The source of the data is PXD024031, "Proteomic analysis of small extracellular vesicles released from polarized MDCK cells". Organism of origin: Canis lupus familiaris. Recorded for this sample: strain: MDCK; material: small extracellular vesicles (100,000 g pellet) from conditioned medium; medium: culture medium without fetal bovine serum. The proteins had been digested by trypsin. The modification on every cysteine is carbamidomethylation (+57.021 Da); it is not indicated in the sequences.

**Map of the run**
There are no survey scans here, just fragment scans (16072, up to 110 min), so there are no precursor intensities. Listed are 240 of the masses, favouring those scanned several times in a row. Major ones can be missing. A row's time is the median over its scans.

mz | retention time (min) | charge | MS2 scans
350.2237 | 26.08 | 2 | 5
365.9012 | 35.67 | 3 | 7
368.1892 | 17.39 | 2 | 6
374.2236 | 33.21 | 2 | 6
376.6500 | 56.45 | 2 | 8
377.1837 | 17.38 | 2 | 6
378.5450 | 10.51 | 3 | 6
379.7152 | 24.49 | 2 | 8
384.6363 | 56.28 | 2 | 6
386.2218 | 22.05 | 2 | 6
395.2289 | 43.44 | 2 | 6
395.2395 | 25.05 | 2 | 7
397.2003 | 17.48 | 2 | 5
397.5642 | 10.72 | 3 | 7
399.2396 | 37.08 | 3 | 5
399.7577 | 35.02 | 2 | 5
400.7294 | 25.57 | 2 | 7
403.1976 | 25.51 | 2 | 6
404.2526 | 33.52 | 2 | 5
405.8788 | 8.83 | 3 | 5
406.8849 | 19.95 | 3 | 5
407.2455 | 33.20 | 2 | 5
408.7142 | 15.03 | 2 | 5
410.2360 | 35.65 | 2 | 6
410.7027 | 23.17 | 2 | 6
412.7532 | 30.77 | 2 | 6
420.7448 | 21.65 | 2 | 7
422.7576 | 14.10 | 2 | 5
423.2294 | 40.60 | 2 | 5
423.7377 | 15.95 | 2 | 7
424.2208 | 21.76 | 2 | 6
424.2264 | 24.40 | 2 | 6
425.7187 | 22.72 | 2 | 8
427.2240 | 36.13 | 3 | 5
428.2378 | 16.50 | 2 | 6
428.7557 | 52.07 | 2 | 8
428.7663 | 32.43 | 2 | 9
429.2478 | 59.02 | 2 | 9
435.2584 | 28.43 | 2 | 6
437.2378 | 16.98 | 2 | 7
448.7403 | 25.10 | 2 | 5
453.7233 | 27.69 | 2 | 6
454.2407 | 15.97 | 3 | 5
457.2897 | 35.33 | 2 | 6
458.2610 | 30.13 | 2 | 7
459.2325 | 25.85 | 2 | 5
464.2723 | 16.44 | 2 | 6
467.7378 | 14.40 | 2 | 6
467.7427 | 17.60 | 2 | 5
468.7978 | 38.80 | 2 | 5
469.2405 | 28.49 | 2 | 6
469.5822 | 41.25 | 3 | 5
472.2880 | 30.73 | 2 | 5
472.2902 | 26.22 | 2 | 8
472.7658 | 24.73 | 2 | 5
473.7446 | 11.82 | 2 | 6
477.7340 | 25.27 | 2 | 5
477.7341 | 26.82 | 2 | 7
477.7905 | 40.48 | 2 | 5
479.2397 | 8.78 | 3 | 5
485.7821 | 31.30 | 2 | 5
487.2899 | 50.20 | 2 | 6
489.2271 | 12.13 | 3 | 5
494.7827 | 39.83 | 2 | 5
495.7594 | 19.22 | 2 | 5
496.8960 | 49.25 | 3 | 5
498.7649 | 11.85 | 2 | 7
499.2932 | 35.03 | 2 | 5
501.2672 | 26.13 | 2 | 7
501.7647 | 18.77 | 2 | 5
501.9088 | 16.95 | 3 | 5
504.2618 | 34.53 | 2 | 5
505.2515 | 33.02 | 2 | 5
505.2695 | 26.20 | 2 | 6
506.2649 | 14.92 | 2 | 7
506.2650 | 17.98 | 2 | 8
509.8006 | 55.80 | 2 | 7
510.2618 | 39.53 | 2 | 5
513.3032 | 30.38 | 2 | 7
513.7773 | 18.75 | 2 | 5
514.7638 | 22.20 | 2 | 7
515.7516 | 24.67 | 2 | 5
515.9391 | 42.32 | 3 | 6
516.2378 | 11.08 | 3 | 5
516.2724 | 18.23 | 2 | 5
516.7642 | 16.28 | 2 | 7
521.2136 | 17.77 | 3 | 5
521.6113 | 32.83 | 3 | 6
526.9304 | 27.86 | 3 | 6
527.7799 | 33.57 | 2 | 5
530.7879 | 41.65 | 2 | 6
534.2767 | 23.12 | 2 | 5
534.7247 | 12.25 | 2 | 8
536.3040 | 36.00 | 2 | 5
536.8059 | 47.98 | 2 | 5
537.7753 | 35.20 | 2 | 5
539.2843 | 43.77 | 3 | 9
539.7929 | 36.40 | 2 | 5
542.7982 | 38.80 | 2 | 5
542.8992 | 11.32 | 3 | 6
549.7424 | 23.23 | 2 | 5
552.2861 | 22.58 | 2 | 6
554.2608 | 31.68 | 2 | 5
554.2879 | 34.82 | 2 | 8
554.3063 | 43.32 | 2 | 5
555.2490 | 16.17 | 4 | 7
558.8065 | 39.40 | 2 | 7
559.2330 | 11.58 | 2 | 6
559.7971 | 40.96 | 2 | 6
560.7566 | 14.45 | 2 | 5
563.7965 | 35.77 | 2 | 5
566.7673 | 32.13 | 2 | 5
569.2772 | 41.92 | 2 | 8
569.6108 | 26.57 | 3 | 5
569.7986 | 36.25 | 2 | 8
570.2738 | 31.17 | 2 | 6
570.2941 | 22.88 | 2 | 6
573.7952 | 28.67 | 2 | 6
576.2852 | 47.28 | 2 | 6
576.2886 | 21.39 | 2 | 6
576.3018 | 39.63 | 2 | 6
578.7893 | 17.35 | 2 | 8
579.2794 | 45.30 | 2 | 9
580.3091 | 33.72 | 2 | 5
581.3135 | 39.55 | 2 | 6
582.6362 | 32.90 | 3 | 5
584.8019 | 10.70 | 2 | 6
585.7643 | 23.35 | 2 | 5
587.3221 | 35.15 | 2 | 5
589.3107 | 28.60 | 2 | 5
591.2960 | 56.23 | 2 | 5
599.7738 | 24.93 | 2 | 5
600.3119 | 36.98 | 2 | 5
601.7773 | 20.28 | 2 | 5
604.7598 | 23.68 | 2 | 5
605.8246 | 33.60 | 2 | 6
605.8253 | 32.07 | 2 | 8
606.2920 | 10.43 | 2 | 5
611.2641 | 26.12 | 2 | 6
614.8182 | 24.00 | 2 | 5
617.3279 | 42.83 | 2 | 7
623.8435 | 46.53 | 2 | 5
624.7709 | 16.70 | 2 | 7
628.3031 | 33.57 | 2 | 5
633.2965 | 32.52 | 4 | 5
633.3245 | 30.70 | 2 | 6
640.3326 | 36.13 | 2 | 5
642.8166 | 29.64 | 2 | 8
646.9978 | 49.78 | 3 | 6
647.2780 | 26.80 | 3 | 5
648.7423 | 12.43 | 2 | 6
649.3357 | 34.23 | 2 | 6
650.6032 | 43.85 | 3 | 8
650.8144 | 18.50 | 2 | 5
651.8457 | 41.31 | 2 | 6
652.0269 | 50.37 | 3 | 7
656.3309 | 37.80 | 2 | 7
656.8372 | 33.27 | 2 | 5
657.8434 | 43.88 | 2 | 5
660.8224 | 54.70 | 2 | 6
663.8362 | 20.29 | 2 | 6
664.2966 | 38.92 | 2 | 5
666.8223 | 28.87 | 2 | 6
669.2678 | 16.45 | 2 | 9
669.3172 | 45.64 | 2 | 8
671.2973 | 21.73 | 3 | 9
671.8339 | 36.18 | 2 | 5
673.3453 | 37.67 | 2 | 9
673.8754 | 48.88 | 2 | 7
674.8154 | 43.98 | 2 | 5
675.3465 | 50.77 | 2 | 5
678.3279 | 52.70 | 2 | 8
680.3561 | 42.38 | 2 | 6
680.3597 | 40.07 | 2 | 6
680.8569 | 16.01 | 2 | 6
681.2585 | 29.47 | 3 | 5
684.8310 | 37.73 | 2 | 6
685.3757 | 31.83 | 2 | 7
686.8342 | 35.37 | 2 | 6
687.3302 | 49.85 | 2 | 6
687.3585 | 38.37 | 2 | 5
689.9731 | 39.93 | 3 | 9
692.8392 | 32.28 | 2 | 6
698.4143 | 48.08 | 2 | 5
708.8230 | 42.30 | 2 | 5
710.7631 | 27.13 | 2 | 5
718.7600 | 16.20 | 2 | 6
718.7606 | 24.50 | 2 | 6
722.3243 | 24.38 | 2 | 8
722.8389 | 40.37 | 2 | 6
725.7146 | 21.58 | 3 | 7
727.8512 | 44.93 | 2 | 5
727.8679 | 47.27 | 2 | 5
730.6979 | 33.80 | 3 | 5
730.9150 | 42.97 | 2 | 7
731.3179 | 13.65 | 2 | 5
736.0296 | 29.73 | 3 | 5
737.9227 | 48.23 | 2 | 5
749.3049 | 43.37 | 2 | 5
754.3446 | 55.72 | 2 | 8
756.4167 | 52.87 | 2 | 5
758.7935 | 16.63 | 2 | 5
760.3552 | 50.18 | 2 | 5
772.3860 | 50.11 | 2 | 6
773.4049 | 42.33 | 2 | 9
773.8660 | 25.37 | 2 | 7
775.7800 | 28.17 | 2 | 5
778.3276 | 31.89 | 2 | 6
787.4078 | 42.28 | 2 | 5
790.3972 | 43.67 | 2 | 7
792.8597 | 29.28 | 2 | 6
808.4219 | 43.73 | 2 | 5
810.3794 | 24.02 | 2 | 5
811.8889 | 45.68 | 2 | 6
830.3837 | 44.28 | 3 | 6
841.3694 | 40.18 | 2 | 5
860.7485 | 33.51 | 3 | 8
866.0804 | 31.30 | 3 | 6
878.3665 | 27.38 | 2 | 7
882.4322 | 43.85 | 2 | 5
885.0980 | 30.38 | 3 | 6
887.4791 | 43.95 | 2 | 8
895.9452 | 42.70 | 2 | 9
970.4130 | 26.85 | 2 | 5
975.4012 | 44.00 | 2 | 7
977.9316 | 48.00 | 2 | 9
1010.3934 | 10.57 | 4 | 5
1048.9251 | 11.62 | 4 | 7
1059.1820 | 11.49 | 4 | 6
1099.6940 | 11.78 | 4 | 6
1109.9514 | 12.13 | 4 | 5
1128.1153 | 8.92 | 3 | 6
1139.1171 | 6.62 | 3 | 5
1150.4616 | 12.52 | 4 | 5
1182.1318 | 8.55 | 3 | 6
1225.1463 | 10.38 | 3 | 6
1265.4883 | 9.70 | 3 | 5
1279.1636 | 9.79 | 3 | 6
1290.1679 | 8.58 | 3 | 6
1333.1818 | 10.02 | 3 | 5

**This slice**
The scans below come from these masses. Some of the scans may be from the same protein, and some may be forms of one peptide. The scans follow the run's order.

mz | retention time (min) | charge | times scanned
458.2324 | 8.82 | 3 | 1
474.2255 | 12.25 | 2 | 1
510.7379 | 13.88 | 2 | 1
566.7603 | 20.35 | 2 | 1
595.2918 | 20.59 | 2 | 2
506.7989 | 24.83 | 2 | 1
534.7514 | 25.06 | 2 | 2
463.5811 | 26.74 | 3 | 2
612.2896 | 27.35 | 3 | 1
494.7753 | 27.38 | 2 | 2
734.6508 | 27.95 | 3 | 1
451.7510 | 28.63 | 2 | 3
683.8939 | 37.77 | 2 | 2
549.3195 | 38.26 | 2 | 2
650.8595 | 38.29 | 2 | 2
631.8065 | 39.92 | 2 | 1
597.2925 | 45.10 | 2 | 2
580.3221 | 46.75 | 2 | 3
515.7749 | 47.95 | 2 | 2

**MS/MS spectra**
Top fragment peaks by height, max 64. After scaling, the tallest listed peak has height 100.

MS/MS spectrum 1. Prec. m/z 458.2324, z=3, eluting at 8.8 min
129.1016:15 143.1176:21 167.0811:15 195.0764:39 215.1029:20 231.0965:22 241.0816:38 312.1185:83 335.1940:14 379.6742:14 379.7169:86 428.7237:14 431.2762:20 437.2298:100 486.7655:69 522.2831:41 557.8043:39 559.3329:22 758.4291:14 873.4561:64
Peak assignments: 431.2762 is y3, 559.3329 is y4, 758.4291 is y6, 379.7169 is y6^2, 873.4561 is y7, 437.2298 is y7^2, 486.7655 is y8^2, 522.2831 is y9^2, 557.8043 is y10^2, 428.7237 is y7-NH3^2, 241.0816 is b2-H2O, 312.1185 is b3-H2O, 231.0965 is a2, 215.1029 is int VD
Rank 1: EEAAVDAQQQKR
How sure: 99%

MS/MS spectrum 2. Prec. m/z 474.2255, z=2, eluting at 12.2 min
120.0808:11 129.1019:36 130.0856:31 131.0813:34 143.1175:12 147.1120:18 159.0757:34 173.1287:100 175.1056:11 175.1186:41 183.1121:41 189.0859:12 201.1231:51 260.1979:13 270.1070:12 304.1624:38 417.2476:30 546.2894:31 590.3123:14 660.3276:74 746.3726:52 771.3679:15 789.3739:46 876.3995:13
Peak assignments: 175.1186 is y1, 304.1624 is y2, 417.2476 is y3, 546.2894 is y4, 660.3276 is y5, 789.3739 is y6, 876.3995 is y7, 159.0757 is b2, 771.3679 is y6-H2O, 270.1070 is b3-H2O, 131.0813 is a2
Rank 1: ASENELER
How sure: 99%

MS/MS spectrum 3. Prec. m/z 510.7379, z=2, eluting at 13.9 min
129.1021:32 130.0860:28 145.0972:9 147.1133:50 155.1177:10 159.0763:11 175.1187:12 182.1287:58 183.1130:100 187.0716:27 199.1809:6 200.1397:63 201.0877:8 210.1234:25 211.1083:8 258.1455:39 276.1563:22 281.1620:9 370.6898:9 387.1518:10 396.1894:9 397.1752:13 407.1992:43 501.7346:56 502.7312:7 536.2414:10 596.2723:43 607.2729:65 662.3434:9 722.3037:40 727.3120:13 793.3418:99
Peak assignments: 147.1133 is y1, 276.1563 is y2, 407.1992 is y3, 536.2414 is y4, 607.2729 is y5, 722.3037 is y6, 793.3418 is y7, 397.1752 is y7^2, 129.1021 is y1-H2O, 130.0860 is y1-NH3, 258.1455 is y2-H2O, 210.1234 is b2-H2O, 211.1083 is b2-NH3, 281.1620 is b3-H2O, 396.1894 is b4-H2O, 596.2723 is b6-H2O, 727.3120 is b7-H2O, 200.1397 is a2, 501.7346 is prec-H2O^2, 159.0763 is int AD-CO, 187.0716 is int AD, 201.0877 is int AE, 387.1518 is int ADAE
Rank 1: QVADAEMEK
How sure: 99%

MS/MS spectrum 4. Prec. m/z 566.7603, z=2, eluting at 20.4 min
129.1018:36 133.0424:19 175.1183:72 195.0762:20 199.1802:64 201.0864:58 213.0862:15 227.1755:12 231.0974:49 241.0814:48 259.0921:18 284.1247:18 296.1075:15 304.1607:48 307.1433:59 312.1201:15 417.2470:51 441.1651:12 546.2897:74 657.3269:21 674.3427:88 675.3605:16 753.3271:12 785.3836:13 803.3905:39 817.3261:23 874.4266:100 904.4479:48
Peak assignments: 175.1183 is y1, 304.1607 is y2, 417.2470 is y3, 546.2897 is y4, 674.3427 is y5, 803.3905 is y6, 874.4266 is y7, 259.0921 is b2, 657.3269 is y5-NH3, 785.3836 is y6-H2O, 241.0814 is b2-H2O, 312.1201 is b3-H2O, 441.1651 is b4-H2O, 231.0974 is a2, 201.0864 is int EA
Rank 1: EEAEQELER
How sure: 99%

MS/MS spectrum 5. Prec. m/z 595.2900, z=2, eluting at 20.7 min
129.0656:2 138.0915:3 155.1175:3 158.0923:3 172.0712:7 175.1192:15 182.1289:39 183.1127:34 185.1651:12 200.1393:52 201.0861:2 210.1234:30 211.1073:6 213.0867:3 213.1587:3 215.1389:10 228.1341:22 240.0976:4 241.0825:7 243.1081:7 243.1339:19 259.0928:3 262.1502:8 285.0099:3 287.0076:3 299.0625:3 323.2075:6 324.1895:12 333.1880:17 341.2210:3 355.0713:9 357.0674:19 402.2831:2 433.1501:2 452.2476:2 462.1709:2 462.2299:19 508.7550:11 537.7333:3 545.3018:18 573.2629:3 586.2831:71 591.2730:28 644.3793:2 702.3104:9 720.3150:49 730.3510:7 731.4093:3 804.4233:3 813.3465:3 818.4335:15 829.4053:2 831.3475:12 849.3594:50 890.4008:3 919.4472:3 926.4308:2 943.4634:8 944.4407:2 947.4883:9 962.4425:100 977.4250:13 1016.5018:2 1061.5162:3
Peak assignments: 175.1192 is y1, 262.1502 is y2, 333.1880 is y3, 462.2299 is y4, 591.2730 is y5, 720.3150 is y6, 849.3594 is y7, 962.4425 is y8, 1061.5162 is y9, 228.1341 is b2, 341.2210 is b3, 158.0923 is y1-NH3, 573.2629 is y5-H2O, 702.3104 is y6-H2O, 831.3475 is y7-H2O, 944.4407 is y8-H2O, 210.1234 is b2-H2O, 211.1073 is b2-NH3, 323.2075 is b3-H2O, 324.1895 is b3-NH3, 452.2476 is b4-H2O, 200.1393 is a2, 586.2831 is prec-H2O^2, 185.1651 is int VL-CO, 201.0861 is int EA, 213.1587 is int VL, 215.1389 is int LE-CO, 241.0825 is int EE-H2O, 243.1339 is int LE, 259.0928 is int EE
Rank 1: QVLEEEEASR
How sure: 99%

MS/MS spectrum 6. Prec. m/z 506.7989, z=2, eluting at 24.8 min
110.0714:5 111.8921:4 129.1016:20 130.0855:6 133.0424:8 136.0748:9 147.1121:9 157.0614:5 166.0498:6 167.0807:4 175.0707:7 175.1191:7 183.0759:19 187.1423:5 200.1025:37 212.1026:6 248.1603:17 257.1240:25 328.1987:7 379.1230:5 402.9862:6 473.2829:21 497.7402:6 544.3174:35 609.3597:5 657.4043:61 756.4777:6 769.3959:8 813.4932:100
Peak assignments: 175.1191 is y1, 473.2829 is y4, 544.3174 is y5, 657.4043 is y6, 756.4777 is y7, 813.4932 is y8, 200.1025 is b2, 257.1240 is b3, 183.0759 is b2-NH3
Rank 1: AQGVLAAQVR
How sure: 99%

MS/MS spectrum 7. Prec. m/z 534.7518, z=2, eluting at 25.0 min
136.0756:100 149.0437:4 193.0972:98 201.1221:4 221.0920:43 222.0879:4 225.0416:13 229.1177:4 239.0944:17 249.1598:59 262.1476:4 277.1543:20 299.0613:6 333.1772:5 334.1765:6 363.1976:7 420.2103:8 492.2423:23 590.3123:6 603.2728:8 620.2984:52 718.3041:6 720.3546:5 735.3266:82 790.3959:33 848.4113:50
Peak assignments: 262.1476 is y2, 363.1976 is y3, 492.2423 is y4, 620.2984 is y5, 735.3266 is y6, 848.4113 is y7, 221.0920 is b2, 334.1765 is b3, 603.2728 is y5-NH3, 718.3041 is y6-NH3, 193.0972 is a2, 201.1221 is int LD-CO, 229.1177 is int LD, 136.0756 is Y immonium
Rank 1: GYLDQETSR
How sure: 99%
Probable second peptide in the scan: YLAEVASGEK (2+, m/z 533.77): 277.1543 is b2, 333.1772 is y3, 420.2103 is y4, 590.3123 is y6, 790.3959 is y8

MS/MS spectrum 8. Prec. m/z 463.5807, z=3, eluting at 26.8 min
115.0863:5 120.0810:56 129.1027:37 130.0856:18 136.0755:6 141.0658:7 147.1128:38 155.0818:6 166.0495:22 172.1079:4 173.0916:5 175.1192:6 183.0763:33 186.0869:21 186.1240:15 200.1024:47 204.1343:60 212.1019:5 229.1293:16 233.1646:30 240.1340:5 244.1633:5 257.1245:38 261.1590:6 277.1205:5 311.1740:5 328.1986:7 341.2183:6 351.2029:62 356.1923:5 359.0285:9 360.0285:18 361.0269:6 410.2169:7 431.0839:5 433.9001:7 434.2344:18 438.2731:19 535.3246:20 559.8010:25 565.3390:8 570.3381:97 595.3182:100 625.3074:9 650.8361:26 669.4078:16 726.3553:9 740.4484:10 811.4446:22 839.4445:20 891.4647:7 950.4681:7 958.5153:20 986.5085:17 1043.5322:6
Peak assignments: 147.1128 is y1, 204.1343 is y2, 351.2029 is y3, 565.3390 is y5, 891.4647 is y9, 559.8010 is y11^2, 595.3182 is y12^2, 200.1024 is b2, 129.1027 is y1-H2O, 130.0856 is y1-NH3, 186.1240 is y2-H2O, 650.8361 is y13-NH3^2, 183.0763 is b2-NH3, 172.1079 is a2, 155.0818 is int PG, 212.1019 is int PGG, 233.1646 is int IF-CO, 261.1590 is int IF, 120.0810 is F immonium
Rank 1: AQAARPGGDTIFGK
How sure: 99%

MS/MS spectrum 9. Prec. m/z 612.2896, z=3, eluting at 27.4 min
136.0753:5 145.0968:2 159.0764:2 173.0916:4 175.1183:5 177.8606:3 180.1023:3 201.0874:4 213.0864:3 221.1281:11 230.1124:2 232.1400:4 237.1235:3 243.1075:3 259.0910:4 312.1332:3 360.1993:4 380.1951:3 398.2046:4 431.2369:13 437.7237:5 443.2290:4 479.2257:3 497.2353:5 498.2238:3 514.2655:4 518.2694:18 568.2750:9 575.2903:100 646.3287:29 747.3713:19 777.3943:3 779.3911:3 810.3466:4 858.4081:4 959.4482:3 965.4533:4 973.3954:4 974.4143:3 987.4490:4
Peak assignments: 175.1183 is y1, 232.1400 is y2, 360.1993 is y3, 431.2369 is y4, 518.2694 is y5, 575.2903 is y6, 646.3287 is y7, 747.3713 is y8, 243.1075 is b3, 443.2290 is b5, 514.2655 is b6, 959.4482 is b11, 858.4081 is y9-H2O, 987.4490 is y10-H2O, 312.1332 is b4-H2O, 497.2353 is b6-NH3, 568.2750 is b7-NH3, 145.0968 is int TA-CO, 159.0764 is int AS, 173.0916 is int TA, 201.0874 is int AE, 230.1124 is int AAS, 259.0910 is int EE
Rank 1: AGNSLAASSAEETAGSAQGR
How sure: 99%

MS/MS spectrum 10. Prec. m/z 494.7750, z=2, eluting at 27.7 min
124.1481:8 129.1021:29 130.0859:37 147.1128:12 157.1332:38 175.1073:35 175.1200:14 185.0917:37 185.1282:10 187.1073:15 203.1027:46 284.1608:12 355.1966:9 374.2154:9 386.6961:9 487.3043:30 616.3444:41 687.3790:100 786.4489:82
Peak assignments: 175.1200 is y1, 374.2154 is y3, 487.3043 is y4, 616.3444 is y5, 687.3790 is y6, 786.4489 is y7, 203.1027 is b2, 185.0917 is b2-H2O, 284.1608 is b3-H2O, 355.1966 is b4-H2O, 175.1073 is a2, 157.1332 is int LA-CO, 185.1282 is int LA
Rank 1: TTVAELAQR
How sure: 99%

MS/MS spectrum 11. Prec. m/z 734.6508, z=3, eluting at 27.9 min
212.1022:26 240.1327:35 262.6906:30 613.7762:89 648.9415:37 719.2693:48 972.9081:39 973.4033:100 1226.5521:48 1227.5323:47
Peak assignments: 1226.5521 is y10, 613.7762 is y10^2, 972.9081 is y17^2, 648.9415 is y17^3, 240.1327 is b3-H2O, 212.1022 is int PN
Rank 1: GTVPGTTSCDPNSGTCFCKR
How sure: 60%

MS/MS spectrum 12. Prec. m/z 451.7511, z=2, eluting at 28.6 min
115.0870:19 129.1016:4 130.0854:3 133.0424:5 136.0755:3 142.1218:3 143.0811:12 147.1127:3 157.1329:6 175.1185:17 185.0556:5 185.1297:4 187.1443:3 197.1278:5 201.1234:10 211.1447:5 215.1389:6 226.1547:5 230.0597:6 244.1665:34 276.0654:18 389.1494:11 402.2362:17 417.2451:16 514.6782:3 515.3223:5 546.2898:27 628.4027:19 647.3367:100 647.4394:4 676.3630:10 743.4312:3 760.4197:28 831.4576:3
Peak assignments: 175.1185 is y1, 417.2451 is y3, 546.2898 is y4, 647.3367 is y5, 760.4197 is y6, 831.4576 is y7, 143.0811 is b2, 115.0870 is a2, 157.1329 is int AI-CO, 185.1297 is int AI, 187.1443 is int IT-CO, 197.1278 is int IT-H2O, 215.1389 is int IT
Rank 1: AAITELER
How sure: 99%

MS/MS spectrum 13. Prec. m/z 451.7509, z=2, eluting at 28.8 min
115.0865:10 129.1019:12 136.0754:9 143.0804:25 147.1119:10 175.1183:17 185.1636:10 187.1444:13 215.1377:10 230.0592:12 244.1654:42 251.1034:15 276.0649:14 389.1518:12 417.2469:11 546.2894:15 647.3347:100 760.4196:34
The same precursor as scan 12 and at about the same time. The peaks in common include scan 12's b2, y1, y3, y4, y5 and y6.
Peak assignments: 175.1183 is y1, 417.2469 is y3, 546.2894 is y4, 647.3347 is y5, 760.4196 is y6, 143.0804 is b2, 115.0865 is a2, 187.1444 is int IT-CO, 215.1377 is int IT
Rank 1: AAITELER
How sure: 99%

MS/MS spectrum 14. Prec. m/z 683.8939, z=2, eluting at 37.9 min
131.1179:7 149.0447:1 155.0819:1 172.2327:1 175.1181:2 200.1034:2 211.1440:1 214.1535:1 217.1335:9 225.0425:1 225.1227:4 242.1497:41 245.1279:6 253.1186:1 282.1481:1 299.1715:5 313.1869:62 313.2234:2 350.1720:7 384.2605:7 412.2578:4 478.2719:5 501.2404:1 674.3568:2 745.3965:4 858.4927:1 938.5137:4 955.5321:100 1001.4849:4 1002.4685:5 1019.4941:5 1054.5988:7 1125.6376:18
Peak assignments: 175.1181 is y1, 674.3568 is y6, 745.3965 is y7, 955.5321 is y9, 478.2719 is y9^2, 1054.5988 is y10, 1125.6376 is y11, 242.1497 is b2, 313.1869 is b3, 412.2578 is b4, 938.5137 is y9-NH3, 225.1227 is b2-NH3, 214.1535 is a2, 384.2605 is a4, 200.1034 is int QA, 211.1440 is int PL, 299.1715 is int QAV
Rank 1: IQAVPLANSQAVR
How sure: 99%

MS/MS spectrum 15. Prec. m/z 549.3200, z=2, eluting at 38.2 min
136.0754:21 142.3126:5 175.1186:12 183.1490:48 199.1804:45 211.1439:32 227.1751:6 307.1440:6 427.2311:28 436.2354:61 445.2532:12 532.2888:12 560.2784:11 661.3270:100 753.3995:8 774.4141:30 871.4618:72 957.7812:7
Peak assignments: 175.1186 is y1, 445.2532 is y4, 560.2784 is y5, 661.3270 is y6, 774.4141 is y7, 871.4618 is y8, 436.2354 is y8^2, 227.1751 is b2, 427.2311 is y8-H2O^2, 199.1804 is a2, 183.1490 is int LP-CO, 211.1439 is int LP
Rank 1: LLPLTDQAAR
How sure: 99%

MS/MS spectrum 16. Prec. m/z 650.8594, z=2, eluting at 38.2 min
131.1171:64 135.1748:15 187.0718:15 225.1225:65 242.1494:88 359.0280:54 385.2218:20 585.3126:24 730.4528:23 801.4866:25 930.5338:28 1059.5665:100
Peak assignments: 730.4528 is y6, 801.4866 is y7, 930.5338 is y8, 1059.5665 is y9, 242.1494 is b2, 385.2218 is y3-H2O, 585.3126 is y10-H2O^2, 225.1225 is b2-NH3
Rank 1: LQEEATLLQQK
How sure: 90%

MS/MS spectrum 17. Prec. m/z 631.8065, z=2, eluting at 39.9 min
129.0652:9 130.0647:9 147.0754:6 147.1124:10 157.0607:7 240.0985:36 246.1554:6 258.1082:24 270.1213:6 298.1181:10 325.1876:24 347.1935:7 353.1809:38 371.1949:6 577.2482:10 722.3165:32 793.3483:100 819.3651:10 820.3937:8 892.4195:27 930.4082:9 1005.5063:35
Peak assignments: 246.1554 is y2, 722.3165 is y6, 793.3483 is y7, 892.4195 is y8, 1005.5063 is y9, 258.1082 is b2, 371.1949 is b3, 240.0985 is b2-H2O, 353.1809 is b3-H2O
Rank 1: EQLVASMEEAR
How sure: 99%

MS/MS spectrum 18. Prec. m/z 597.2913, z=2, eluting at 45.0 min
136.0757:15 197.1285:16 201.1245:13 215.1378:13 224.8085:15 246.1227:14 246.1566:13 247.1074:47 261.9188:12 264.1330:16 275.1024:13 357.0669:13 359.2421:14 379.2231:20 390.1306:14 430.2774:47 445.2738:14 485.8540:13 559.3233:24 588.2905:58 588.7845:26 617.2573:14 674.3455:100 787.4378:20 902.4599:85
Peak assignments: 246.1566 is y2, 359.2421 is y3, 430.2774 is y4, 559.3233 is y5, 674.3455 is y6, 787.4378 is y7, 902.4599 is y8, 275.1024 is b2-NH3, 390.1306 is b3-NH3, 617.2573 is b5-H2O, 264.1330 is a2, 588.2905 is prec-H2O^2, 588.7845 is prec-NH3^2, 136.0757 is Y immonium
Rank 1: QYDIDEAIAR
How sure: 99%

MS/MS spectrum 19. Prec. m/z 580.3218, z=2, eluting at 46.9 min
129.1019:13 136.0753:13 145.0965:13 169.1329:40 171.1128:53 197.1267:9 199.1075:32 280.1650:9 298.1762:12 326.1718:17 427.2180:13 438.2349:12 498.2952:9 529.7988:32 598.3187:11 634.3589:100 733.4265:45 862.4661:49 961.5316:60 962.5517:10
Peak assignments: 438.2349 is y4, 634.3589 is y6, 733.4265 is y7, 862.4661 is y8, 961.5316 is y9, 529.7988 is y10^2, 199.1075 is b2, 298.1762 is b3, 427.2180 is b4, 129.1019 is y1-H2O, 280.1650 is b3-H2O, 171.1128 is a2, 169.1329 is int PV-CO, 197.1267 is int PV, 326.1718 is int PVE
Rank 1: TPVEVPVGSFK
How sure: 99%

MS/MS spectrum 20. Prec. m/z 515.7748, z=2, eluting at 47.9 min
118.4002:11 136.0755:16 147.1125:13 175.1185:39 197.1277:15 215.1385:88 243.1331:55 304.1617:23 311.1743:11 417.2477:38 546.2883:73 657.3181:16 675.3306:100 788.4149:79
Peak assignments: 175.1185 is y1, 304.1617 is y2, 417.2477 is y3, 546.2883 is y4, 675.3306 is y5, 788.4149 is y6, 243.1331 is b2, 657.3181 is y5-H2O, 215.1385 is a2
Rank 1: ELLEEIER
How sure: 99%

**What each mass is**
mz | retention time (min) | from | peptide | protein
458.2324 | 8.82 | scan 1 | EEAAVDAQQQKR | PLEC
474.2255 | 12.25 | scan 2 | ASENELER | PLEC
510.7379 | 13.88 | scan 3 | QVADAEMEK | PLEC
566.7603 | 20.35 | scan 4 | EEAEQELER | PLEC
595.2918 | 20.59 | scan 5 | QVLEEEEASR | PLEC
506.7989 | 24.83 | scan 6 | AQGVLAAQVR | LAMB2
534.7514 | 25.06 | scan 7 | GYLDQETSR | PLEC
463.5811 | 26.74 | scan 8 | AQAARPGGDTIFGK | HIT domain-containing protein (A0A8C0S6Q6)
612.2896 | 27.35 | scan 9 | AGNSLAASSAEETAGSAQGR | LAMB2
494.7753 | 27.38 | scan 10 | TTVAELAQR | PLEC
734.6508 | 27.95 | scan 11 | GTVPGTTSCDPNSGTCFCKR (uncertain) | LAMB2, if the peptide is right
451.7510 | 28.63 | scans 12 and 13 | AAITELER | PLEC
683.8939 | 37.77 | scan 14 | IQAVPLANSQAVR | PLEC
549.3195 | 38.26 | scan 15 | LLPLTDQAAR | PLEC
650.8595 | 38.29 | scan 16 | LQEEATLLQQK | PLEC
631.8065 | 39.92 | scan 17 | EQLVASMEEAR | PLEC
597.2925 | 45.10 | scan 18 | QYDIDEAIAR | PLEC
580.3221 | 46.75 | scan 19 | TPVEVPVGSFK | PLEC
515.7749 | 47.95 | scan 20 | ELLEEIER | PLEC

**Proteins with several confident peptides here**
- Scans 1, 2, 3, 4, 5, 7, 10, 12, 13, 14, 15, 16, 17, 18, 19 and 20: 15 peptides of Plectin (PLEC, A0A8P0N4L2). These scans cover residues 1389-1401, 1409-1416, 1561-1572, 1781-1789, 2057-2064, 2317-2325, 2606-2613, 2618-2628, 2702-2712, 2833-2841, 3037-3046, 3317-3325, 3393-3403, 3831-3840 and 4358-4367 of its 4703 residues.
- Scans 6 and 9: 2 peptides of Laminin subunit beta-2 (LAMB2, A0A8I3Q2E4). These scans cover residues 1767-1786 and 1813-1822 of its 1890 residues. Scan 11 may belong here too.